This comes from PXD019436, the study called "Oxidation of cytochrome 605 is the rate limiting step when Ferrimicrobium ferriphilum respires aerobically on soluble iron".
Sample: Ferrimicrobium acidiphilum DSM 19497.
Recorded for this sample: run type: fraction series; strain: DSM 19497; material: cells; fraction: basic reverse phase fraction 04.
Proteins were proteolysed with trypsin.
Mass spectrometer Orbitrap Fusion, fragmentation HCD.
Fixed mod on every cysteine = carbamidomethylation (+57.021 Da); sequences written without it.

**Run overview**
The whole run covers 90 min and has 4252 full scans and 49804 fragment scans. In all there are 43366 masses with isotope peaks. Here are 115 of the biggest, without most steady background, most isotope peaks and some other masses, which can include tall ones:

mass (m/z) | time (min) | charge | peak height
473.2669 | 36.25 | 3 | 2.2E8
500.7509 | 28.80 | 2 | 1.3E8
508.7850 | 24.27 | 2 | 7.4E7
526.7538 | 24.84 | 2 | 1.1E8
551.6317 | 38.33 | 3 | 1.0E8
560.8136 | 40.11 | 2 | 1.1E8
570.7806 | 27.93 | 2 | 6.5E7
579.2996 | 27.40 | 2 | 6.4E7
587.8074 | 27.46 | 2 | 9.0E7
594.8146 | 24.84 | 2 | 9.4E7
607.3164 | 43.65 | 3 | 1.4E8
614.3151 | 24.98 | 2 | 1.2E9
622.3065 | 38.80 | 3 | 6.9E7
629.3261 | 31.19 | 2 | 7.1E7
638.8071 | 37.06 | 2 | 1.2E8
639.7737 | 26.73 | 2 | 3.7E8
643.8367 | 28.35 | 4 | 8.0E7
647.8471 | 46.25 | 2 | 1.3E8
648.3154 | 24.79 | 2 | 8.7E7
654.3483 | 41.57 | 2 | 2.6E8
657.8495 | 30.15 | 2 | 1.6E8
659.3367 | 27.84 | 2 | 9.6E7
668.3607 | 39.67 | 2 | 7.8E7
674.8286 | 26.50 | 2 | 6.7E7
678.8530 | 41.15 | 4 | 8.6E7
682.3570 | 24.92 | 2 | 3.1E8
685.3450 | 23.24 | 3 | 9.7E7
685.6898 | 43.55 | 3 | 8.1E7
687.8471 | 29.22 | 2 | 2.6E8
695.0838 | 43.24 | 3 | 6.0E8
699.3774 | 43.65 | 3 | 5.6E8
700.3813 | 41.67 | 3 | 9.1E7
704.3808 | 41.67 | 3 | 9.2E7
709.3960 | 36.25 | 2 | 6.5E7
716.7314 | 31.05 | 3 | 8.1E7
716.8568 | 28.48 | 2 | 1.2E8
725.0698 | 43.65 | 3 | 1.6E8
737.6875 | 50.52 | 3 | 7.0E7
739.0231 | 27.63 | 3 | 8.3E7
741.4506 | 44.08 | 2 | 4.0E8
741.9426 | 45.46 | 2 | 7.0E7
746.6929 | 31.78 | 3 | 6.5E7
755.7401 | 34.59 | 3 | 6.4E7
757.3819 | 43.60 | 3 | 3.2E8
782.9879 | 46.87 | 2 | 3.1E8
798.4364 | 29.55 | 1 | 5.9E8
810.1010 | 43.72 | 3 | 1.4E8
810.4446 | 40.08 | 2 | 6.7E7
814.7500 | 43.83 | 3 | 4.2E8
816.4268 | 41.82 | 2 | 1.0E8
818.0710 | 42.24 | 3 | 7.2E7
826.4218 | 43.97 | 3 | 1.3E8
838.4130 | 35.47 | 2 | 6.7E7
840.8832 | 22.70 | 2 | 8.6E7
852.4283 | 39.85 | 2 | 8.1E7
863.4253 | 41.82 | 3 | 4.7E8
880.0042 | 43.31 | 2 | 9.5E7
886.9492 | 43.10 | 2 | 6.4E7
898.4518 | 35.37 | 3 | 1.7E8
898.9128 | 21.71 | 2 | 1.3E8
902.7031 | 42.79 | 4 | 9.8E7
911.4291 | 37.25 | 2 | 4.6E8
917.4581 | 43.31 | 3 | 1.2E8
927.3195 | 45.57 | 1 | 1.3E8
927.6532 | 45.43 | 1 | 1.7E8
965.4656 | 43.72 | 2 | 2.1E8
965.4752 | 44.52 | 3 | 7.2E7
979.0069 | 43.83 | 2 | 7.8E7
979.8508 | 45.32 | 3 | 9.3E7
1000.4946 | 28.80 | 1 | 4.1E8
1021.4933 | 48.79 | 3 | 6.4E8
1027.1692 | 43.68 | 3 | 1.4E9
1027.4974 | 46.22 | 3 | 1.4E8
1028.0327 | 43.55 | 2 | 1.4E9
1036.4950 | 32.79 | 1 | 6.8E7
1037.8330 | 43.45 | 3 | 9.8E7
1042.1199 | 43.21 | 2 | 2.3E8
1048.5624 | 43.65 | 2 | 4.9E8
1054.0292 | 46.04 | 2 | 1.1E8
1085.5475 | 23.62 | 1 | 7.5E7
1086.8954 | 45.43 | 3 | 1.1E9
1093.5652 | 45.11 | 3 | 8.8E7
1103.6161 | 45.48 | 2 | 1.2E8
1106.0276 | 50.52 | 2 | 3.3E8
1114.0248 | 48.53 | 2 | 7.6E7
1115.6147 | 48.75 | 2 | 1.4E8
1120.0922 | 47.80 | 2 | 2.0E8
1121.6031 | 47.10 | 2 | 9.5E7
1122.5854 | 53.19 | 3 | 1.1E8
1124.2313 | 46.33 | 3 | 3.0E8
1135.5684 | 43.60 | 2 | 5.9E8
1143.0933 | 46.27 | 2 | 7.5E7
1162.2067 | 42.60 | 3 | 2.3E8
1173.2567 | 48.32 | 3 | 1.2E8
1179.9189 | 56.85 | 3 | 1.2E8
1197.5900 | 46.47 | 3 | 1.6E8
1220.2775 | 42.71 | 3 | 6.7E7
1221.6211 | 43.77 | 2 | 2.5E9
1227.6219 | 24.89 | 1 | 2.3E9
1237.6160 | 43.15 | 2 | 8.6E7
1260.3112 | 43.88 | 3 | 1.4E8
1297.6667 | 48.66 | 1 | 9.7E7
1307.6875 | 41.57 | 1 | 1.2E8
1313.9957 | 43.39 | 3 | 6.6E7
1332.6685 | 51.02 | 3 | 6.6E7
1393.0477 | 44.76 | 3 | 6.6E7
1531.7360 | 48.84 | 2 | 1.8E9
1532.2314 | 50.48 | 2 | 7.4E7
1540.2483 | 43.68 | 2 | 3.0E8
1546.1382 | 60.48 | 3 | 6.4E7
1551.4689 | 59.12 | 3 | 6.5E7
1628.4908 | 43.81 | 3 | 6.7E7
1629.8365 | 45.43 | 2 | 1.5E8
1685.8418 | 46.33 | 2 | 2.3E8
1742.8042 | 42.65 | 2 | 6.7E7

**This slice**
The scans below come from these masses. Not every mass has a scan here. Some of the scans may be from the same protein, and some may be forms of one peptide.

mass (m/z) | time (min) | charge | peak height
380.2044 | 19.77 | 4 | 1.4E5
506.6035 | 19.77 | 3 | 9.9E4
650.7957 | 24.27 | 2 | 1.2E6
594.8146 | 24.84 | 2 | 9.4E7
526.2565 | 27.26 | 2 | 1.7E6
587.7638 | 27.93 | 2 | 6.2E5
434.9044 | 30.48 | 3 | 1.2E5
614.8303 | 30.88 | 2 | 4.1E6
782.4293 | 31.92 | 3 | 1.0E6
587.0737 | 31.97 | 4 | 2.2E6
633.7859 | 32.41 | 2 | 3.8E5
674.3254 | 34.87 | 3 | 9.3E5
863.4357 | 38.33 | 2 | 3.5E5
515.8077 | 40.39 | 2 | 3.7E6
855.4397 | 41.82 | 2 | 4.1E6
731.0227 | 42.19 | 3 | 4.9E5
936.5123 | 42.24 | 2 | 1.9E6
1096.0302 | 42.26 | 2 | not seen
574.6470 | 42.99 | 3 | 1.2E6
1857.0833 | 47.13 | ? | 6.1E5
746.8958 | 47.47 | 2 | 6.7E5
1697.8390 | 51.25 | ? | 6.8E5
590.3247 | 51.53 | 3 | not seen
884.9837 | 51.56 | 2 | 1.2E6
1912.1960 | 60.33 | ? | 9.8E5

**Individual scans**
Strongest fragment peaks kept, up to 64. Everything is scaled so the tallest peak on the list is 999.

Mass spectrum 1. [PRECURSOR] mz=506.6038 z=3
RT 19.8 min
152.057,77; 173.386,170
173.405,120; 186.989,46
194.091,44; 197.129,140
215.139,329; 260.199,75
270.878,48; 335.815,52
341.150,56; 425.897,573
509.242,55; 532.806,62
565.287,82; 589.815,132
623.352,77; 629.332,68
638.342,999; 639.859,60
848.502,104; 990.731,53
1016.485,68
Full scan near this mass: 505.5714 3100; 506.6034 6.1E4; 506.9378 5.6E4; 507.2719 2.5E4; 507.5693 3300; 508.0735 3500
Fragment annotation: 638.34 y11 2+, 425.90 y11 3+, 215.14 a2, 589.82 y10 2+, 848.50 y7, 565.29 b10 2+, 623.35 y5, 260.20 y2, 629.33 y11-H2O 2+, 341.15 int. PDQ
Ranked matches: {"ELPDQSPKPHEIK": 0.99}
Protein: Quinone oxidoreductase 1 (qorA, A0A0D8FQQ3)

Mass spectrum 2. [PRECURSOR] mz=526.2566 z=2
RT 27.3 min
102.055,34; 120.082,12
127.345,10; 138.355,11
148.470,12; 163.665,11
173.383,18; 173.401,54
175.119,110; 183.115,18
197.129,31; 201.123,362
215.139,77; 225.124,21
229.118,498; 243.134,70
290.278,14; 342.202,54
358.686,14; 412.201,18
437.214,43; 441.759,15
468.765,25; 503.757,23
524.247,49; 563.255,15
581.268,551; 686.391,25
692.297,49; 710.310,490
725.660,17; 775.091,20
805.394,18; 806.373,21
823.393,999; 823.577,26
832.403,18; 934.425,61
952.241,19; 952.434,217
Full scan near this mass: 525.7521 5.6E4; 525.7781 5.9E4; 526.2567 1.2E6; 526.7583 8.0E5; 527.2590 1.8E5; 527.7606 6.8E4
Fragment annotation: 823.39 y7, 581.27 y5, 229.12 b2, 710.31 y6, 201.12 a2, 952.43 y8, 175.12 y1, 215.14 int. EL-CO, 243.13 int. EL, 934.43 y8-H2O, 342.20 b3, 692.30 y6-H2O, 524.25 y4, 437.21 y3, 102.06 imm. E, 225.12 int. EL-H2O, 806.37 y7-NH3, 412.20 y7 2+, 563.26 y5-H2O, 120.08 imm. F
Ranked matches: {"VELEGSFDR": 0.99}
Protein: tRNA (adenine(58)-N(1))-methyltransferase TrmI (trmI, A0A0D8FX65)

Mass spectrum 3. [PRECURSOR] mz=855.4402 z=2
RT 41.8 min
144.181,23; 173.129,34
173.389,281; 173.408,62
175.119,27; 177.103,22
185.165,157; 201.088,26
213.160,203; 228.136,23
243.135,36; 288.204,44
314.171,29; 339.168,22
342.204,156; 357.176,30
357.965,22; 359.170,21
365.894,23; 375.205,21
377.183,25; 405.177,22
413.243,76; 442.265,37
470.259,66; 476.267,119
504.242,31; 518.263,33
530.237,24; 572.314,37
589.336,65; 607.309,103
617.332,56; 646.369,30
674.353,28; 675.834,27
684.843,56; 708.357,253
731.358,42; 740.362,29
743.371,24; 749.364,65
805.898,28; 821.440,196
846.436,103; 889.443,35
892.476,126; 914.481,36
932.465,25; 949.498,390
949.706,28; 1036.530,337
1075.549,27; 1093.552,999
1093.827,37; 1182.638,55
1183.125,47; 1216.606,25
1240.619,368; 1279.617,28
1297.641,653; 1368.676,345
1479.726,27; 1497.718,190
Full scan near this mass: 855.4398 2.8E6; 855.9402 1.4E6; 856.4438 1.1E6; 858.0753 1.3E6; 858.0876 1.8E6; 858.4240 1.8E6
Fragment annotation: 1093.55 y11, 1297.64 y13, 949.50 y9, 1240.62 y12, 1368.68 y14, 1036.53 y10, 708.36 y6, 213.16 b2, 821.44 y7, 1497.72 y15, 185.17 a2, 342.20 b3, 892.48 y8, 476.27 y4, 846.44 precursor-H2O 2+, 607.31 y5, 413.24 b4, 470.26 b5, 589.34 a6, 749.36 y15 2+, 617.33 b6, 684.84 y14 2+, 288.20 y2, 442.27 a5, 243.14 int. LE, 889.44 b10, 740.36 y15-H2O 2+, 314.17 int. LEA, 674.35 b7, 675.83 y14-H2O 2+, 1075.55 y11-H2O, 175.12 y1, 201.09 int. EA, 932.47 y9-NH3, 1216.61 b13-H2O, 743.37 b8-H2O, 405.18 int. EAGF
Ranked matches: {"VLEAGFGSGALTMGMLR": 0.99}
Protein: tRNA (adenine(58)-N(1))-methyltransferase TrmI (trmI, A0A0D8FX65)

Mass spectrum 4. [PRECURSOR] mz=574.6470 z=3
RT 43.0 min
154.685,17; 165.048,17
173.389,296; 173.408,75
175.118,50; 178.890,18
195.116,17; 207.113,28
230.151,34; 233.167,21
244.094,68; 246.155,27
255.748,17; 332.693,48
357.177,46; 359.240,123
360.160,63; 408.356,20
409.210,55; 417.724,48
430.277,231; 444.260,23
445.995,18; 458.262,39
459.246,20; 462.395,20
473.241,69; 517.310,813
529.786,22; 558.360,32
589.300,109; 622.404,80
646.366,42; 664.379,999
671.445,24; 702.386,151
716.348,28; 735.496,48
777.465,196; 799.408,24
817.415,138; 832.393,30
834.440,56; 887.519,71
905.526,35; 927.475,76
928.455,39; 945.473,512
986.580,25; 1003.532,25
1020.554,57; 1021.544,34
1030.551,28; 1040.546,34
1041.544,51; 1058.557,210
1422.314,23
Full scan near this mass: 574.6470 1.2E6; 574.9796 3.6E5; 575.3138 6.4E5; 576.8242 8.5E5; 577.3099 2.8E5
Fragment annotation: 664.38 y6, 517.31 y5, 945.47 b8, 430.28 y4, 1058.56 b9, 777.47 y7, 702.39 b6, 817.42 b7, 359.24 y3, 589.30 b5, 887.52 y8-H2O, 473.24 b8 2+, 244.09 int. DQ, 360.16 int. VQ[Deamidated]M, 1020.55 y9, 409.21 b7 2+, 175.12 y1, 332.69 y6 2+, 357.18 int. IDQ, 646.37 y6-H2O, 458.26 b4, 928.46 b8-NH3, 905.53 y8, 230.15 b2, 1040.55 b9-H2O, 246.16 y2, 1003.53 y9-NH3, 799.41 b7-H2O, 444.26 y8-H2O 2+, 529.79 b9 2+
Ranked matches: {"TKVQ[Deamidated]MIDQLFSAIAR": 0.98}
Protein: Uncharacterized protein (FEAC_07730, A0A0D8FWN4)

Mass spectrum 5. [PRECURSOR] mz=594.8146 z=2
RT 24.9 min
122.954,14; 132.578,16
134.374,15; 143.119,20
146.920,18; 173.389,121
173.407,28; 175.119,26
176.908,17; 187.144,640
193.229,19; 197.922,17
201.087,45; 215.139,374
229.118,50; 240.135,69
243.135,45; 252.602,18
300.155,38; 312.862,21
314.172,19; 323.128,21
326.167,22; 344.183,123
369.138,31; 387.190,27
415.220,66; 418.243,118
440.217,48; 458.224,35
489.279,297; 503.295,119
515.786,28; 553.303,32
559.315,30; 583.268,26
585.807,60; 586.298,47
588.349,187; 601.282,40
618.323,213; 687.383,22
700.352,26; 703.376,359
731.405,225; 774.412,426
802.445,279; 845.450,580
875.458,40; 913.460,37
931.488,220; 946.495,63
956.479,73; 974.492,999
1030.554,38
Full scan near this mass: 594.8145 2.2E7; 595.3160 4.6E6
Fragment annotation: 974.49 y10, 187.14 a2, 845.45 y9, 774.41 y8, 215.14 b2, 703.38 y7, 489.28 y5, 588.35 y6, 344.18 b3, 418.24 y4, 956.48 y10-H2O, 415.22 b4, 585.81 precursor-H2O 2+, 586.30 precursor-NH3 2+, 201.09 int. EA, 243.14 int. LE, 601.28 b6, 700.35 b7, 583.27 b6-H2O, 175.12 y1, 314.17 int. LEA
Ranked matches: {"TLEAADVAATAR": 0.99}
Protein: Putative zinc ribbon domain protein (FEAC_15470, A0A0D8FU14)

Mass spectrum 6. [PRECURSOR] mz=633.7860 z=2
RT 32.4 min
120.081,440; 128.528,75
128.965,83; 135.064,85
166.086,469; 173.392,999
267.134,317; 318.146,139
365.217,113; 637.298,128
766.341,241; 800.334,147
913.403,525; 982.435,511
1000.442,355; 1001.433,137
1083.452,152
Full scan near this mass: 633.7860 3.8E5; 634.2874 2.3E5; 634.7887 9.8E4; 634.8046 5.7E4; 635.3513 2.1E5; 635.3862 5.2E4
Fragment annotation: 913.40 b8, 982.44 b9-H2O, 166.09 y1, 120.08 imm. F, 1000.44 b9, 267.13 y2, 766.34 b7, 637.30 b6
Ranked matches: {"LGEAHEEFSTF": 0.99}
Protein: Uncharacterized protein (FEAC_07730, A0A0D8FWN4)

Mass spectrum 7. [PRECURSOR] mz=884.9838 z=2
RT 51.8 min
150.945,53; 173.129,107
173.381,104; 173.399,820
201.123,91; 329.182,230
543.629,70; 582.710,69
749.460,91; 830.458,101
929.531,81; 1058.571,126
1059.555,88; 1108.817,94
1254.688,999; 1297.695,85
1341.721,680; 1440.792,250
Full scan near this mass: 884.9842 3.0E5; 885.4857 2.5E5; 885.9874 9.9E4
Fragment annotation: 1254.69 y11, 1341.72 y12, 1440.79 y13, 329.18 b3, 1058.57 y9, 173.13 a2, 830.46 y7, 201.12 b2, 929.53 y8
Ranked matches: {"SLQVSPVEVLEWVAGR": 0.90}
Protein: 6-aminohexanoate-cyclic-dimer hydrolase (nylA2, A0A0D8FW29)

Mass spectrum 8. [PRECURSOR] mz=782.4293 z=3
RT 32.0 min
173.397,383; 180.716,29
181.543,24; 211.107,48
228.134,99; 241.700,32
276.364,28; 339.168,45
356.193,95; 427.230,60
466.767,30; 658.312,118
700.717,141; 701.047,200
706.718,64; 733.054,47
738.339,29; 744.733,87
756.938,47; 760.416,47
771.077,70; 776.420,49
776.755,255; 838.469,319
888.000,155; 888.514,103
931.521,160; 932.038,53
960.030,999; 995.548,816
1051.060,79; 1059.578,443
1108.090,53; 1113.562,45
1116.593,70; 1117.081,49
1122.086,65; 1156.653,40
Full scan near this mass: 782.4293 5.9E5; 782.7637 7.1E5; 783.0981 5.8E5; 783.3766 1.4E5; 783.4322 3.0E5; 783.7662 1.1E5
Fragment annotation: 960.03 y17 2+, 995.55 y18 2+, 838.47 y14 2+, 776.76 precursor-NH3 3+, 931.52 y16 2+, 888.00 y15 2+, 228.13 b2, 356.19 b3, 744.73 y20 3+, 1051.06 y19-NH3 2+, 1116.59 y20 2+, 706.72 y19 3+, 427.23 b4, 1108.09 y20-NH3 2+, 776.42 precursor-H2O 3+, 211.11 b2-NH3, 760.42 y6, 756.94 y13 2+, 339.17 b3-NH3, 1156.65 y10
Ranked matches: {"LNQAGSVYVTRPSLVHYIATR": 0.98}
Protein: Quinone oxidoreductase 1 (qorA, A0A0D8FQQ3)

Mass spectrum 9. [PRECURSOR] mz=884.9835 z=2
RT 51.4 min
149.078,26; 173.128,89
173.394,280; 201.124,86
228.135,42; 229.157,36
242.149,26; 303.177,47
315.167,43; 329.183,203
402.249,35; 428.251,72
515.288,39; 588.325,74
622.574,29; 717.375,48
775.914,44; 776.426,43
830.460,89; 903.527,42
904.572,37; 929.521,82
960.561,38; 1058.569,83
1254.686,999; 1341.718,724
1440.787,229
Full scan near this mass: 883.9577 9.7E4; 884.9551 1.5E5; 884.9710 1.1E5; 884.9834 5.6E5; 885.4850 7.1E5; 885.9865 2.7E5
Same precursor as scan 7 and at about the same time. Recurring here: scan 7's b2, b3, y7, y8, y9, y11, y12 and y13.
Fragment annotation: 1254.69 y11, 1341.72 y12, 1440.79 y13, 329.18 b3, 830.46 y7, 173.13 a2, 201.12 b2, 1058.57 y9, 929.52 y8, 588.33 y5, 428.25 b4, 717.38 y6, 303.18 y3, 775.91 y14-H2O 2+, 315.17 int. QVS, 228.14 int. QV, 515.29 b5, 402.25 y4, 242.15 int. LQ
Ranked matches: {"SLQVSPVEVLEWVAGR": 0.99}
Protein: 6-aminohexanoate-cyclic-dimer hydrolase (nylA2, A0A0D8FW29)

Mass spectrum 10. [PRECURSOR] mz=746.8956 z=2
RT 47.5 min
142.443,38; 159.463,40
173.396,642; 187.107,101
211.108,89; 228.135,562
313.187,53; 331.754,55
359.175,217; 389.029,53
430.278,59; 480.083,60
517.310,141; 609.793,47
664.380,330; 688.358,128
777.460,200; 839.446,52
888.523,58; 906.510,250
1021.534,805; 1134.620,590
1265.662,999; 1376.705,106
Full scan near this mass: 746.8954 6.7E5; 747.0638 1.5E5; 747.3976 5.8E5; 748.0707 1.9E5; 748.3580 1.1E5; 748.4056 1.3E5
Against scan 4, the neutral mass is about 229.14 Da lighter. Recurring here: that scan's y4, y5, y6 and y7.
Fragment annotation: 1265.66 y11, 1021.53 y9, 1134.62 y10, 228.14 b2, 664.38 y6, 906.51 y8, 359.18 b3, 777.46 y7, 517.31 y5, 688.36 y12-H2O 2+, 211.11 b2-NH3, 430.28 y4
Ranked matches: {"VQMIDQ[Deamidated]LFSAIAR": 0.99}
Protein: Uncharacterized protein (FEAC_07730, A0A0D8FWN4)

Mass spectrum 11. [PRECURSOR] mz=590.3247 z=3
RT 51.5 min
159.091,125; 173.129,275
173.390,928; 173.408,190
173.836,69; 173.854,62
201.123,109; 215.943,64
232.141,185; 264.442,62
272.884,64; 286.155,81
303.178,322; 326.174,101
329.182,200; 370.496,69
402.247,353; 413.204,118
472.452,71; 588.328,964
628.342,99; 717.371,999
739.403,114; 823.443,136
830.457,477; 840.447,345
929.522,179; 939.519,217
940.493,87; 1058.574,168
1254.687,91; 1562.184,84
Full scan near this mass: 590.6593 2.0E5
Same neutral mass as scan 9, in a different charge state and at about the same time. Recurring here: that scan's y3, y4, y5, y6, y7, y8, y9 and y11.
Fragment annotation: 717.37 y6, 588.33 y5, 830.46 y7, 402.25 y4, 840.45 b8, 303.18 y3, 173.13 a2, 939.52 b9, 329.18 b3, 232.14 y2, 929.52 y8, 1058.57 y9, 159.09 imm. W, 413.20 int. SPVE, 201.12 b2, 326.17 int. PVE, 1254.69 y11, 286.16 y3-NH3
Ranked matches: {"SLQVSPVEVLEWVAGR": 0.99}
Protein: 6-aminohexanoate-cyclic-dimer hydrolase (nylA2, A0A0D8FW29)

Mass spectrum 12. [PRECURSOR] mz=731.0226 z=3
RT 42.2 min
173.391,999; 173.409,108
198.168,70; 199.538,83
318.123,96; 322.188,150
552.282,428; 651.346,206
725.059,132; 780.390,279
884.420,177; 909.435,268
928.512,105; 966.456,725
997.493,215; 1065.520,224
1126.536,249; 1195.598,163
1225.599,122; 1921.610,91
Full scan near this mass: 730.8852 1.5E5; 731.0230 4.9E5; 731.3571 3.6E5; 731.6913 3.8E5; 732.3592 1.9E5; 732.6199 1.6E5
Fragment annotation: 966.46 y8, 552.28 y4, 780.39 y6, 909.44 y7, 1126.54 b12, 1065.52 y9, 997.49 b11, 651.35 y5, 884.42 b10, 322.19 y2, 1225.60 b13
Ranked matches: {"GIGNEGAGEVIEVGEEVTEFR": 0.90}
Protein: Quinone oxidoreductase 1 (qorA, A0A0D8FQQ3)

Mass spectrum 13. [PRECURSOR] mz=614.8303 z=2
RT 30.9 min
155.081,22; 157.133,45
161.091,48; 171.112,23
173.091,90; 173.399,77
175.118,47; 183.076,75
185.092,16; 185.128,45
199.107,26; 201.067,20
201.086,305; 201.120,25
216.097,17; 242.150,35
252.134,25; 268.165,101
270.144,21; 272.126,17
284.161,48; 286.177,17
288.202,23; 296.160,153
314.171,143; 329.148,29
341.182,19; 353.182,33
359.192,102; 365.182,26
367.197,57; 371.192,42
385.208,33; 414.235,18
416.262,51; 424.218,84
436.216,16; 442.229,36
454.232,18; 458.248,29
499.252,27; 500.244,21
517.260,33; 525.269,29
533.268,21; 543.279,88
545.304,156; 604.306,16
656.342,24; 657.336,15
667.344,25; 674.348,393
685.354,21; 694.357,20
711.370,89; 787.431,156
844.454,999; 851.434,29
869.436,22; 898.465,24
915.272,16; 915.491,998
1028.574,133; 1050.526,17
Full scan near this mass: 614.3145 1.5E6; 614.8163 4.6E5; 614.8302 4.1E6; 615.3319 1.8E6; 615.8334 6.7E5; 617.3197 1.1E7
Fragment annotation: 844.45 y7, 915.49 y8, 674.35 y5, 201.09 b2, 545.30 y4, 787.43 y6, 296.16 b3-H2O, 314.17 b3, 1028.57 y9, 173.09 a2, 424.22 b5-H2O, 183.08 b2-H2O, 367.20 b4-H2O, 416.26 y3, 175.12 y1, 185.13 int. AI, 157.13 int. AI-CO, 371.19 int. EQI, 442.23 b5, 242.15 int. QI, 353.18 int. EQI-H2O, 385.21 b4, 458.25 y8 2+, 656.34 y5-H2O, 898.47 y8-NH3, 288.20 y2, 171.11 int. GL, 414.24 a5, 286.18 a3
Ranked matches: {"Q[Deamidated]AIAGLEEQIR": 0.99}
Protein: Putative zinc ribbon domain protein (FEAC_15470, A0A0D8FU14)

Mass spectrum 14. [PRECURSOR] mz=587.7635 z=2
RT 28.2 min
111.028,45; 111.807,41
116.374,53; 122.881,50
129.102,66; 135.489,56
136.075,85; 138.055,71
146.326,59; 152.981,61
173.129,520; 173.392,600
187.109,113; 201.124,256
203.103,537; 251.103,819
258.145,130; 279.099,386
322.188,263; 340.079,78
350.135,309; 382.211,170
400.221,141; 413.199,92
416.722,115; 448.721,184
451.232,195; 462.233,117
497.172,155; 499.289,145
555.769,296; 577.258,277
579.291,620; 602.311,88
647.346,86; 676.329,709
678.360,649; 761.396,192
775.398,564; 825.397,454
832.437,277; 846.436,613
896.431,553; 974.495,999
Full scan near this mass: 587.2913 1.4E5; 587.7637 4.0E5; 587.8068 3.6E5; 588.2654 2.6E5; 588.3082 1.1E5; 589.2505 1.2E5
Fragment annotation: 251.10 a2, 678.36 y5, 579.29 y4, 896.43 y7, 825.40 y6, 279.10 b2, 350.14 b3, 555.77 precursor-CH4SO 2+, 832.44 y7-CH4SO, 322.19 y2, 451.23 y3, 761.40 y6-CH4SO, 448.72 y7 2+, 497.17 b4, 416.72 y7-CH4SO 2+, 413.20 y6 2+, 136.08 imm. Y
Ranked matches: {"DYAM[Oxidation]VQEFR": 0.99}
Protein: Uncharacterized protein (FEAC_07730, A0A0D8FWN4)
Probably co-isolated: SLGAAVVDEASR, charge 2, m/z 587.81; its peaks: 201.12 b2, 258.15 b3, 400.22 b5, 462.23 y4, 499.29 b6, 577.26 y5, 676.33 y6, 775.40 y7, 846.44 y8, 974.50 y10

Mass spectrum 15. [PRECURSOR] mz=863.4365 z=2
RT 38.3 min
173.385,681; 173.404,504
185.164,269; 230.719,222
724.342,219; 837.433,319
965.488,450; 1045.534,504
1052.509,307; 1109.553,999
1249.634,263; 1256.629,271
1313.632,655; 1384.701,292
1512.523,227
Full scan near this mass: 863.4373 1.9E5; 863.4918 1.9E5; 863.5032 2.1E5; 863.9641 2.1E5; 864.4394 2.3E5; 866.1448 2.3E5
Fragment annotation: 1109.55 y11, 1313.63 y13, 965.49 y9, 837.43 y7, 1052.51 y10, 1256.63 y12, 185.16 a2, 1249.63 y13-CH4SO, 724.34 y6
Ranked matches: {"VLEAGFGSGALTMGM[Oxidation]LR": 0.45, "VLEAGFGSGALTM[Oxidation]GMLR": 0.45}
Protein: tRNA (adenine(58)-N(1))-methyltransferase TrmI (trmI, A0A0D8FX65)

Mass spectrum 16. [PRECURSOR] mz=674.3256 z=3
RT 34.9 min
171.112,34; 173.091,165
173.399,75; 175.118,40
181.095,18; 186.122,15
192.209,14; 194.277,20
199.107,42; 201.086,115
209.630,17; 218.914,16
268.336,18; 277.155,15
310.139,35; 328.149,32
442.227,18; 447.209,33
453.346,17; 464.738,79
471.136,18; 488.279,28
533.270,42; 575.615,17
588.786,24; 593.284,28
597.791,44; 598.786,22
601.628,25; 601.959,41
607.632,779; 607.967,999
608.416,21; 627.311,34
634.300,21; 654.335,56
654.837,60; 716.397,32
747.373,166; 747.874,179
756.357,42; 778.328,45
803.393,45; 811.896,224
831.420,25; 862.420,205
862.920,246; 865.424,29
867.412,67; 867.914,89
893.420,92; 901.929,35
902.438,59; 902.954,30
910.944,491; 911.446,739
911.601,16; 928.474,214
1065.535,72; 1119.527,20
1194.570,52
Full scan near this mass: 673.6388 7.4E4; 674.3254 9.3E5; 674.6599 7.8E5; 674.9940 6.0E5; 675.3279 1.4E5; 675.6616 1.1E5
Fragment annotation: 607.97 y15 3+ isotope, 607.63 y15 3+, 911.45 y8-NH3, 910.94 y15 2+, 862.92 y14 2+ isotope, 811.90 y13 2+, 928.47 y8, 862.42 y14 2+, 747.87 y12 2+ isotope, 747.37 y12 2+, 173.09 a2, 201.09 b2, 464.74 y8 2+, 1065.54 y9, 654.84 y11 2+ isotope, 902.44 y15-NH3 2+, 654.34 y11 2+, 1194.57 y10, 597.79 y10 2+, 533.27 y9 2+, 199.11 int. PT, 756.36 int. PTEWLE, 175.12 y1, 901.93 y15-H2O 2+, 310.14 int. EPT-H2O, 171.11 int. PT-CO, 627.31 int. PTEWL, 716.40 y6, 328.15 int. EPT, 488.28 y4, 831.42 y7, 588.79 y10-H2O 2+, 181.10 int. PT-H2O
Ranked matches: {"AEPTEWLEHPDEVVVDR": 0.99}
Protein: ADP-dependent (S)-NAD(P)H-hydrate dehydratase (nnr, A0A0D8FWW0)

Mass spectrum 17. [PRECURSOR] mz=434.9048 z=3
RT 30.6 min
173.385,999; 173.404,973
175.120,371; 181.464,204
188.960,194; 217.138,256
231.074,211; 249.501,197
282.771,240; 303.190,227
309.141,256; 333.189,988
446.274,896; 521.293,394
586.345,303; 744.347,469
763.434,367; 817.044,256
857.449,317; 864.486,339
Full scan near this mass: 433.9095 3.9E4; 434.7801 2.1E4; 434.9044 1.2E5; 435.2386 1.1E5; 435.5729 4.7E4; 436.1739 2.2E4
Fragment annotation: 333.19 y3, 446.27 y4, 744.35 b7, 175.12 y1, 763.43 y7, 864.49 y8, 857.45 b8, 217.14 a2
Ranked matches: {"MIGHTGFIISAR": 0.99}
Protein: tRNA (adenine(58)-N(1))-methyltransferase TrmI (trmI, A0A0D8FX65)

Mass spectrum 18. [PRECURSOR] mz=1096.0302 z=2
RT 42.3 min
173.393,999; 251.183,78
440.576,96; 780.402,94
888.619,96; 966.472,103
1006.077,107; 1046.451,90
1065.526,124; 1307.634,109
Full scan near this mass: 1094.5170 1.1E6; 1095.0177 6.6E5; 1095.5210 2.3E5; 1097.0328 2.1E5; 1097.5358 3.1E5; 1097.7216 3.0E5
The same neutral mass as scan 12, in a different charge state and at about the same time. The peaks in common include that scan's y6, y8 and y9.
Fragment annotation: 1065.53 y9, 1307.63 y11, 966.47 y8, 780.40 y6
Ranked matches: {"GIGNEGAGEVIEVGEEVTEFR": 0.60}
Protein: Quinone oxidoreductase 1 (qorA, A0A0D8FQQ3), if the peptide is right

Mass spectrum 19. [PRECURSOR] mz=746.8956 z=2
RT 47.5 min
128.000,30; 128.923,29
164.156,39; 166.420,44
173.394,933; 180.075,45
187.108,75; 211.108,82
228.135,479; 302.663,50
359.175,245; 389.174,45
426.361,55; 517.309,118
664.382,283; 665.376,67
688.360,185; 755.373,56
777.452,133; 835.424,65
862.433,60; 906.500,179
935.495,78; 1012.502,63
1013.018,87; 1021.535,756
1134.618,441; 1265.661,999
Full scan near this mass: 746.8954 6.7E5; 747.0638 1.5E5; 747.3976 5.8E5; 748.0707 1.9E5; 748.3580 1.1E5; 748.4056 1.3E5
Same precursor as scan 10 and at about the same time. Shared peaks include scan 10's b3, y5, y6, y7, y8, y9, y10 and y11.
Fragment annotation: 1265.66 y11, 1021.54 y9, 228.14 b2, 1134.62 y10, 664.38 y6, 359.18 b3, 688.36 y12-H2O 2+, 906.50 y8, 777.45 y7, 517.31 y5, 211.11 b2-NH3
Ranked matches: {"VQMIDQ[Deamidated]LFSAIAR": 0.99}
Protein: Uncharacterized protein (FEAC_07730, A0A0D8FWN4)

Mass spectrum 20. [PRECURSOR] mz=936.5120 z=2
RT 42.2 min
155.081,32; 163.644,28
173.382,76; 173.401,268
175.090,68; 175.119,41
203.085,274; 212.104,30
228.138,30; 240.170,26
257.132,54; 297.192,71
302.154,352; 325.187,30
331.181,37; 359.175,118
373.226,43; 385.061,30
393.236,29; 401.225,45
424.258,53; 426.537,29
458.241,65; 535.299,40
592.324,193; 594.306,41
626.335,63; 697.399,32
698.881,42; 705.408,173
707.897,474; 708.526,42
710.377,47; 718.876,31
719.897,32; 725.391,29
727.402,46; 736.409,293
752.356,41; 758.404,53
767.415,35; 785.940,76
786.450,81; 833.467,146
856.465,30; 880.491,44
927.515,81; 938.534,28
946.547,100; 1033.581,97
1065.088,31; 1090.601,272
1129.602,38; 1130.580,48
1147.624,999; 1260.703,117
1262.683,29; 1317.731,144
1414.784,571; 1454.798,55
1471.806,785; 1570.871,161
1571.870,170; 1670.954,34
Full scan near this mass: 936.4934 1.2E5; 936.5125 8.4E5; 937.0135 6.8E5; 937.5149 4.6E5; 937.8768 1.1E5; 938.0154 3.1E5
Fragment annotation: 1147.62 y11, 1471.81 y15, 1414.78 y14, 707.90 y14 2+, 302.15 b3, 736.41 y15 2+, 203.09 b2, 1090.60 y10, 592.32 y5, 705.41 y6, 1571.87 y16 isotope, 1570.87 y16, 833.47 y7, 1317.73 y13, 1260.70 y12, 946.55 y8, 1033.58 y9, 927.52 precursor-H2O 2+, 785.94 y16 2+, 175.09 a2, 458.24 b5, 727.40 y15-H2O 2+, 401.23 b4, 373.23 a4, 594.31 b7-H2O, 175.12 y1, 535.30 y4, 1129.60 y11-H2O, 155.08 int. GP, 212.10 int. GPG, 325.19 int. GPGL, 1262.68 b14-H2O
Ranked matches: {"AMVVGPGLGGSLQIGNFVR": 0.99}
Protein: ADP-dependent (S)-NAD(P)H-hydrate dehydratase (nnr, A0A0D8FWW0)

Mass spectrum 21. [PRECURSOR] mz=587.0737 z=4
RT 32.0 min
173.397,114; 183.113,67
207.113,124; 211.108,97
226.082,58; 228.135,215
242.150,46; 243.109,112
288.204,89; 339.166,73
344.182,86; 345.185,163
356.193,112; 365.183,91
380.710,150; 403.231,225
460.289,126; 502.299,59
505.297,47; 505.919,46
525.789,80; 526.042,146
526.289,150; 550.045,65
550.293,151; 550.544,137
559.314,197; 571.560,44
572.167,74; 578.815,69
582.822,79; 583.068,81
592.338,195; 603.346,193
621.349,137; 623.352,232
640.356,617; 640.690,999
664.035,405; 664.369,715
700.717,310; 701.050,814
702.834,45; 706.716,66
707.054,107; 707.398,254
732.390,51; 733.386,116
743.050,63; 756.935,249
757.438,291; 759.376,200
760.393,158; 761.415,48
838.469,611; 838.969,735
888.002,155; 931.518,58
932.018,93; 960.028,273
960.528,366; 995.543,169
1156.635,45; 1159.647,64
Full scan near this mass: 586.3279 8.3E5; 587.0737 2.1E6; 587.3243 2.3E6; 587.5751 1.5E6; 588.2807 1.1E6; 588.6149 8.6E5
Same neutral mass as scan 8, in a different charge state and at about the same time. Shared peaks include that scan's b3, y13 2+, y14 2+, y15 2+, y16 2+, y17 2+, y18 2+ and y19 3+.
Fragment annotation: 640.69 y17 3+ isotope, 838.97 y14 2+ isotope, 664.37 y18 3+ isotope, 640.36 y17 3+, 838.47 y14 2+, 664.04 y18 3+, 960.53 y17 2+ isotope, 757.44 y13 2+ isotope, 960.03 y17 2+, 707.40 y12 2+, 756.94 y13 2+, 623.35 y5, 228.14 b2, 559.31 y14 3+, 592.34 y15 3+, 995.54 y18 2+, 888.00 y15 2+, 380.71 y6 2+, 621.35 y16 3+, 460.29 y4, 356.19 b3, 707.05 y19 3+ isotope, 211.11 b2-NH3, 932.02 y16 2+ isotope, 583.07 precursor-NH3 4+ isotope, 582.82 precursor-NH3 4+, 339.17 b3-NH3, 706.72 y19 3+, 931.52 y16 2+
Ranked matches: {"LNQAGSVYVTRPSLVHYIATR": 0.99}
Protein: Quinone oxidoreductase 1 (qorA, A0A0D8FQQ3)

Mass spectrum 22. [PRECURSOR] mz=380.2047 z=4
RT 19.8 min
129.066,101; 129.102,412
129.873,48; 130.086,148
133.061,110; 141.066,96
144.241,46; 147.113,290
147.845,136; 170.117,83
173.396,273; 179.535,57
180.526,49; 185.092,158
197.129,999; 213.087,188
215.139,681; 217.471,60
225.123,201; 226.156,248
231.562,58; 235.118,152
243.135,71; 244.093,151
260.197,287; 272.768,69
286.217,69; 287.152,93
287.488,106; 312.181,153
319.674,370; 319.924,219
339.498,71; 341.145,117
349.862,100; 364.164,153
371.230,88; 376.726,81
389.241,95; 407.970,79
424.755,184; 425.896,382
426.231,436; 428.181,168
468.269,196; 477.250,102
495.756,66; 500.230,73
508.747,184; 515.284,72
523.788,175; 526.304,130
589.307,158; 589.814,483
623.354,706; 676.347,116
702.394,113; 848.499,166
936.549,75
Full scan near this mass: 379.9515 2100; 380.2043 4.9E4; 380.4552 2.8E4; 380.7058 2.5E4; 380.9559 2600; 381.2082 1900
Same neutral mass as scan 1, in a different charge state and at about the same time. The peaks in common include that scan's y2, y5, y7, y10 2+ and y11 3+.
Fragment annotation: 623.35 y5, 215.14 a2, 589.81 y10 2+, 426.23 y11 3+ isotope, 129.10 y1-H2O, 425.90 y11 3+, 319.67 y11 4+, 147.11 y1, 260.20 y2, 226.16 int. PK, 319.92 y11 4+ isotope, 225.12 b2-H2O, 468.27 y8 2+, 213.09 int. PD, 424.76 y7 2+, 523.79 y9-NH3 2+, 428.18 int. PDQS, 848.50 y7, 185.09 int. SP, 589.31 int. PKPHE, 312.18 y5 2+, 364.16 int. PHE, 235.12 int. PH, 244.09 int. DQ, 130.09 y1-NH3, 526.30 y4, 341.15 int. PDQ, 702.39 int. PKPHEI, 477.25 int. PHEI, 389.24 y3, 371.23 y3-H2O, 243.14 b2
Ranked matches: {"ELPDQSPKPHEIK": 0.99}
Protein: Quinone oxidoreductase 1 (qorA, A0A0D8FQQ3)

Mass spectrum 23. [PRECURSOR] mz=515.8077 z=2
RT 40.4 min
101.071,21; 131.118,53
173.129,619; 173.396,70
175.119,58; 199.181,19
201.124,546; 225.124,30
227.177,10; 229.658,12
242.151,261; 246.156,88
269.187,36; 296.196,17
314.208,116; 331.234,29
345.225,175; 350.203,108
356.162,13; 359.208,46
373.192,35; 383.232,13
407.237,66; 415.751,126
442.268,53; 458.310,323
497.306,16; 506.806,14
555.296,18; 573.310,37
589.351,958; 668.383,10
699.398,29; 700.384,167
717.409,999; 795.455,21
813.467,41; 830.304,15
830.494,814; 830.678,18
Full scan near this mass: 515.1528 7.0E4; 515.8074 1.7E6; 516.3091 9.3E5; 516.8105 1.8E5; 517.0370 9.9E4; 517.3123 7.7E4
Fragment annotation: 717.41 y6, 589.35 y5, 830.49 y7, 173.13 a2, 201.12 b2, 458.31 y4, 242.15 int. LQ, 345.23 y3, 700.38 y6-NH3, 415.75 y7 2+, 314.21 b3, 246.16 y2, 407.24 y7-NH3 2+, 175.12 y1, 442.27 b4, 359.21 y6 2+, 813.47 y7-NH3, 573.31 b5, 373.19 int. LQM, 101.07 imm. Q, 199.18 int. LL-CO, 555.30 b5-H2O, 296.20 b3-H2O, 506.81 precursor-H2O 2+, 229.66 y4 2+, 668.38 b6-H2O, 227.18 int. LL
Ranked matches: {"SLLQMIVAR": 0.99}
Protein: Putative zinc ribbon domain protein (FEAC_15470, A0A0D8FU14)

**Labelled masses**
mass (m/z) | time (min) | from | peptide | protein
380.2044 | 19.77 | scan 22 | ELPDQSPKPHEIK | qorA
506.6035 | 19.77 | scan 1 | ELPDQSPKPHEIK | qorA
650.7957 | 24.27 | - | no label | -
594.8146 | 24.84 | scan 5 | TLEAADVAATAR | Putative zinc ribbon domain protein (A0A0D8FU14)
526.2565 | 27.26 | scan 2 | VELEGSFDR | trmI
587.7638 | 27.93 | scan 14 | DYAM[Oxidation]VQEFR | Uncharacterized protein (A0A0D8FWN4)
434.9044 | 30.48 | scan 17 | MIGHTGFIISAR | trmI
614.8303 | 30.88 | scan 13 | Q[Deamidated]AIAGLEEQIR | Putative zinc ribbon domain protein (A0A0D8FU14)
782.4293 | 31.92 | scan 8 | LNQAGSVYVTRPSLVHYIATR | qorA
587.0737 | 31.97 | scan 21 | LNQAGSVYVTRPSLVHYIATR | qorA
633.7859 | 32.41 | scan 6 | LGEAHEEFSTF | Uncharacterized protein (A0A0D8FWN4)
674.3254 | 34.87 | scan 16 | AEPTEWLEHPDEVVVDR | nnr
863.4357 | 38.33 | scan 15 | VLEAGFGSGALTMGM[Oxidation]LR (site uncertain) | trmI
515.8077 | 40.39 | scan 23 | SLLQMIVAR | Putative zinc ribbon domain protein (A0A0D8FU14)
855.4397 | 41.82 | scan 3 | VLEAGFGSGALTMGMLR | trmI
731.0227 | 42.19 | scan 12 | GIGNEGAGEVIEVGEEVTEFR | qorA
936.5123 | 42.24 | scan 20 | AMVVGPGLGGSLQIGNFVR | nnr
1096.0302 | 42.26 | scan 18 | GIGNEGAGEVIEVGEEVTEFR (uncertain) | qorA, if the peptide is right
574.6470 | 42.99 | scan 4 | TKVQ[Deamidated]MIDQLFSAIAR | Uncharacterized protein (A0A0D8FWN4)
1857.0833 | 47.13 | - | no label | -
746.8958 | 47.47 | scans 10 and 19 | VQMIDQ[Deamidated]LFSAIAR | Uncharacterized protein (A0A0D8FWN4)
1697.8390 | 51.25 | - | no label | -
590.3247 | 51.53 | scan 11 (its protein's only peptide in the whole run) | SLQVSPVEVLEWVAGR | nylA2 (rests on one peptide)
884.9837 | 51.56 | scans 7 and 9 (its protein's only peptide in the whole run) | SLQVSPVEVLEWVAGR | nylA2 (rests on one peptide)
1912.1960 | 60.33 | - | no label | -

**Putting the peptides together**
- Scans 1, 8, 12, 21 and 22: 3 peptides of Quinone oxidoreductase 1 (qorA, A0A0D8FQQ3). These scans cover residues 19-31, 58-78 and 246-266 of its 318 residues. Scan 18 may belong here too.
- Scans 2, 3, 15 and 17: 3 peptides of tRNA (adenine(58)-N(1))-methyltransferase TrmI (trmI, A0A0D8FX65). These scans cover residues 104-120, 164-172 and 245-256 of its 269 residues.
- Scans 4, 6, 10, 14 and 19: 4 peptides of Uncharacterized protein (FEAC_07730, A0A0D8FWN4). These scans cover residues 63-77, 138-146 and 313-323 of its 331 residues.
- Scans 5, 13 and 23: 3 peptides of Putative zinc ribbon domain protein (FEAC_15470, A0A0D8FU14). These scans cover residues 2-10 and 35-57 of its 236 residues.
- Scans 16 and 20: 2 peptides of ADP-dependent (S)-NAD(P)H-hydrate dehydratase (nnr, A0A0D8FWW0). These scans cover residues 243-259 and 277-295 of its 466 residues.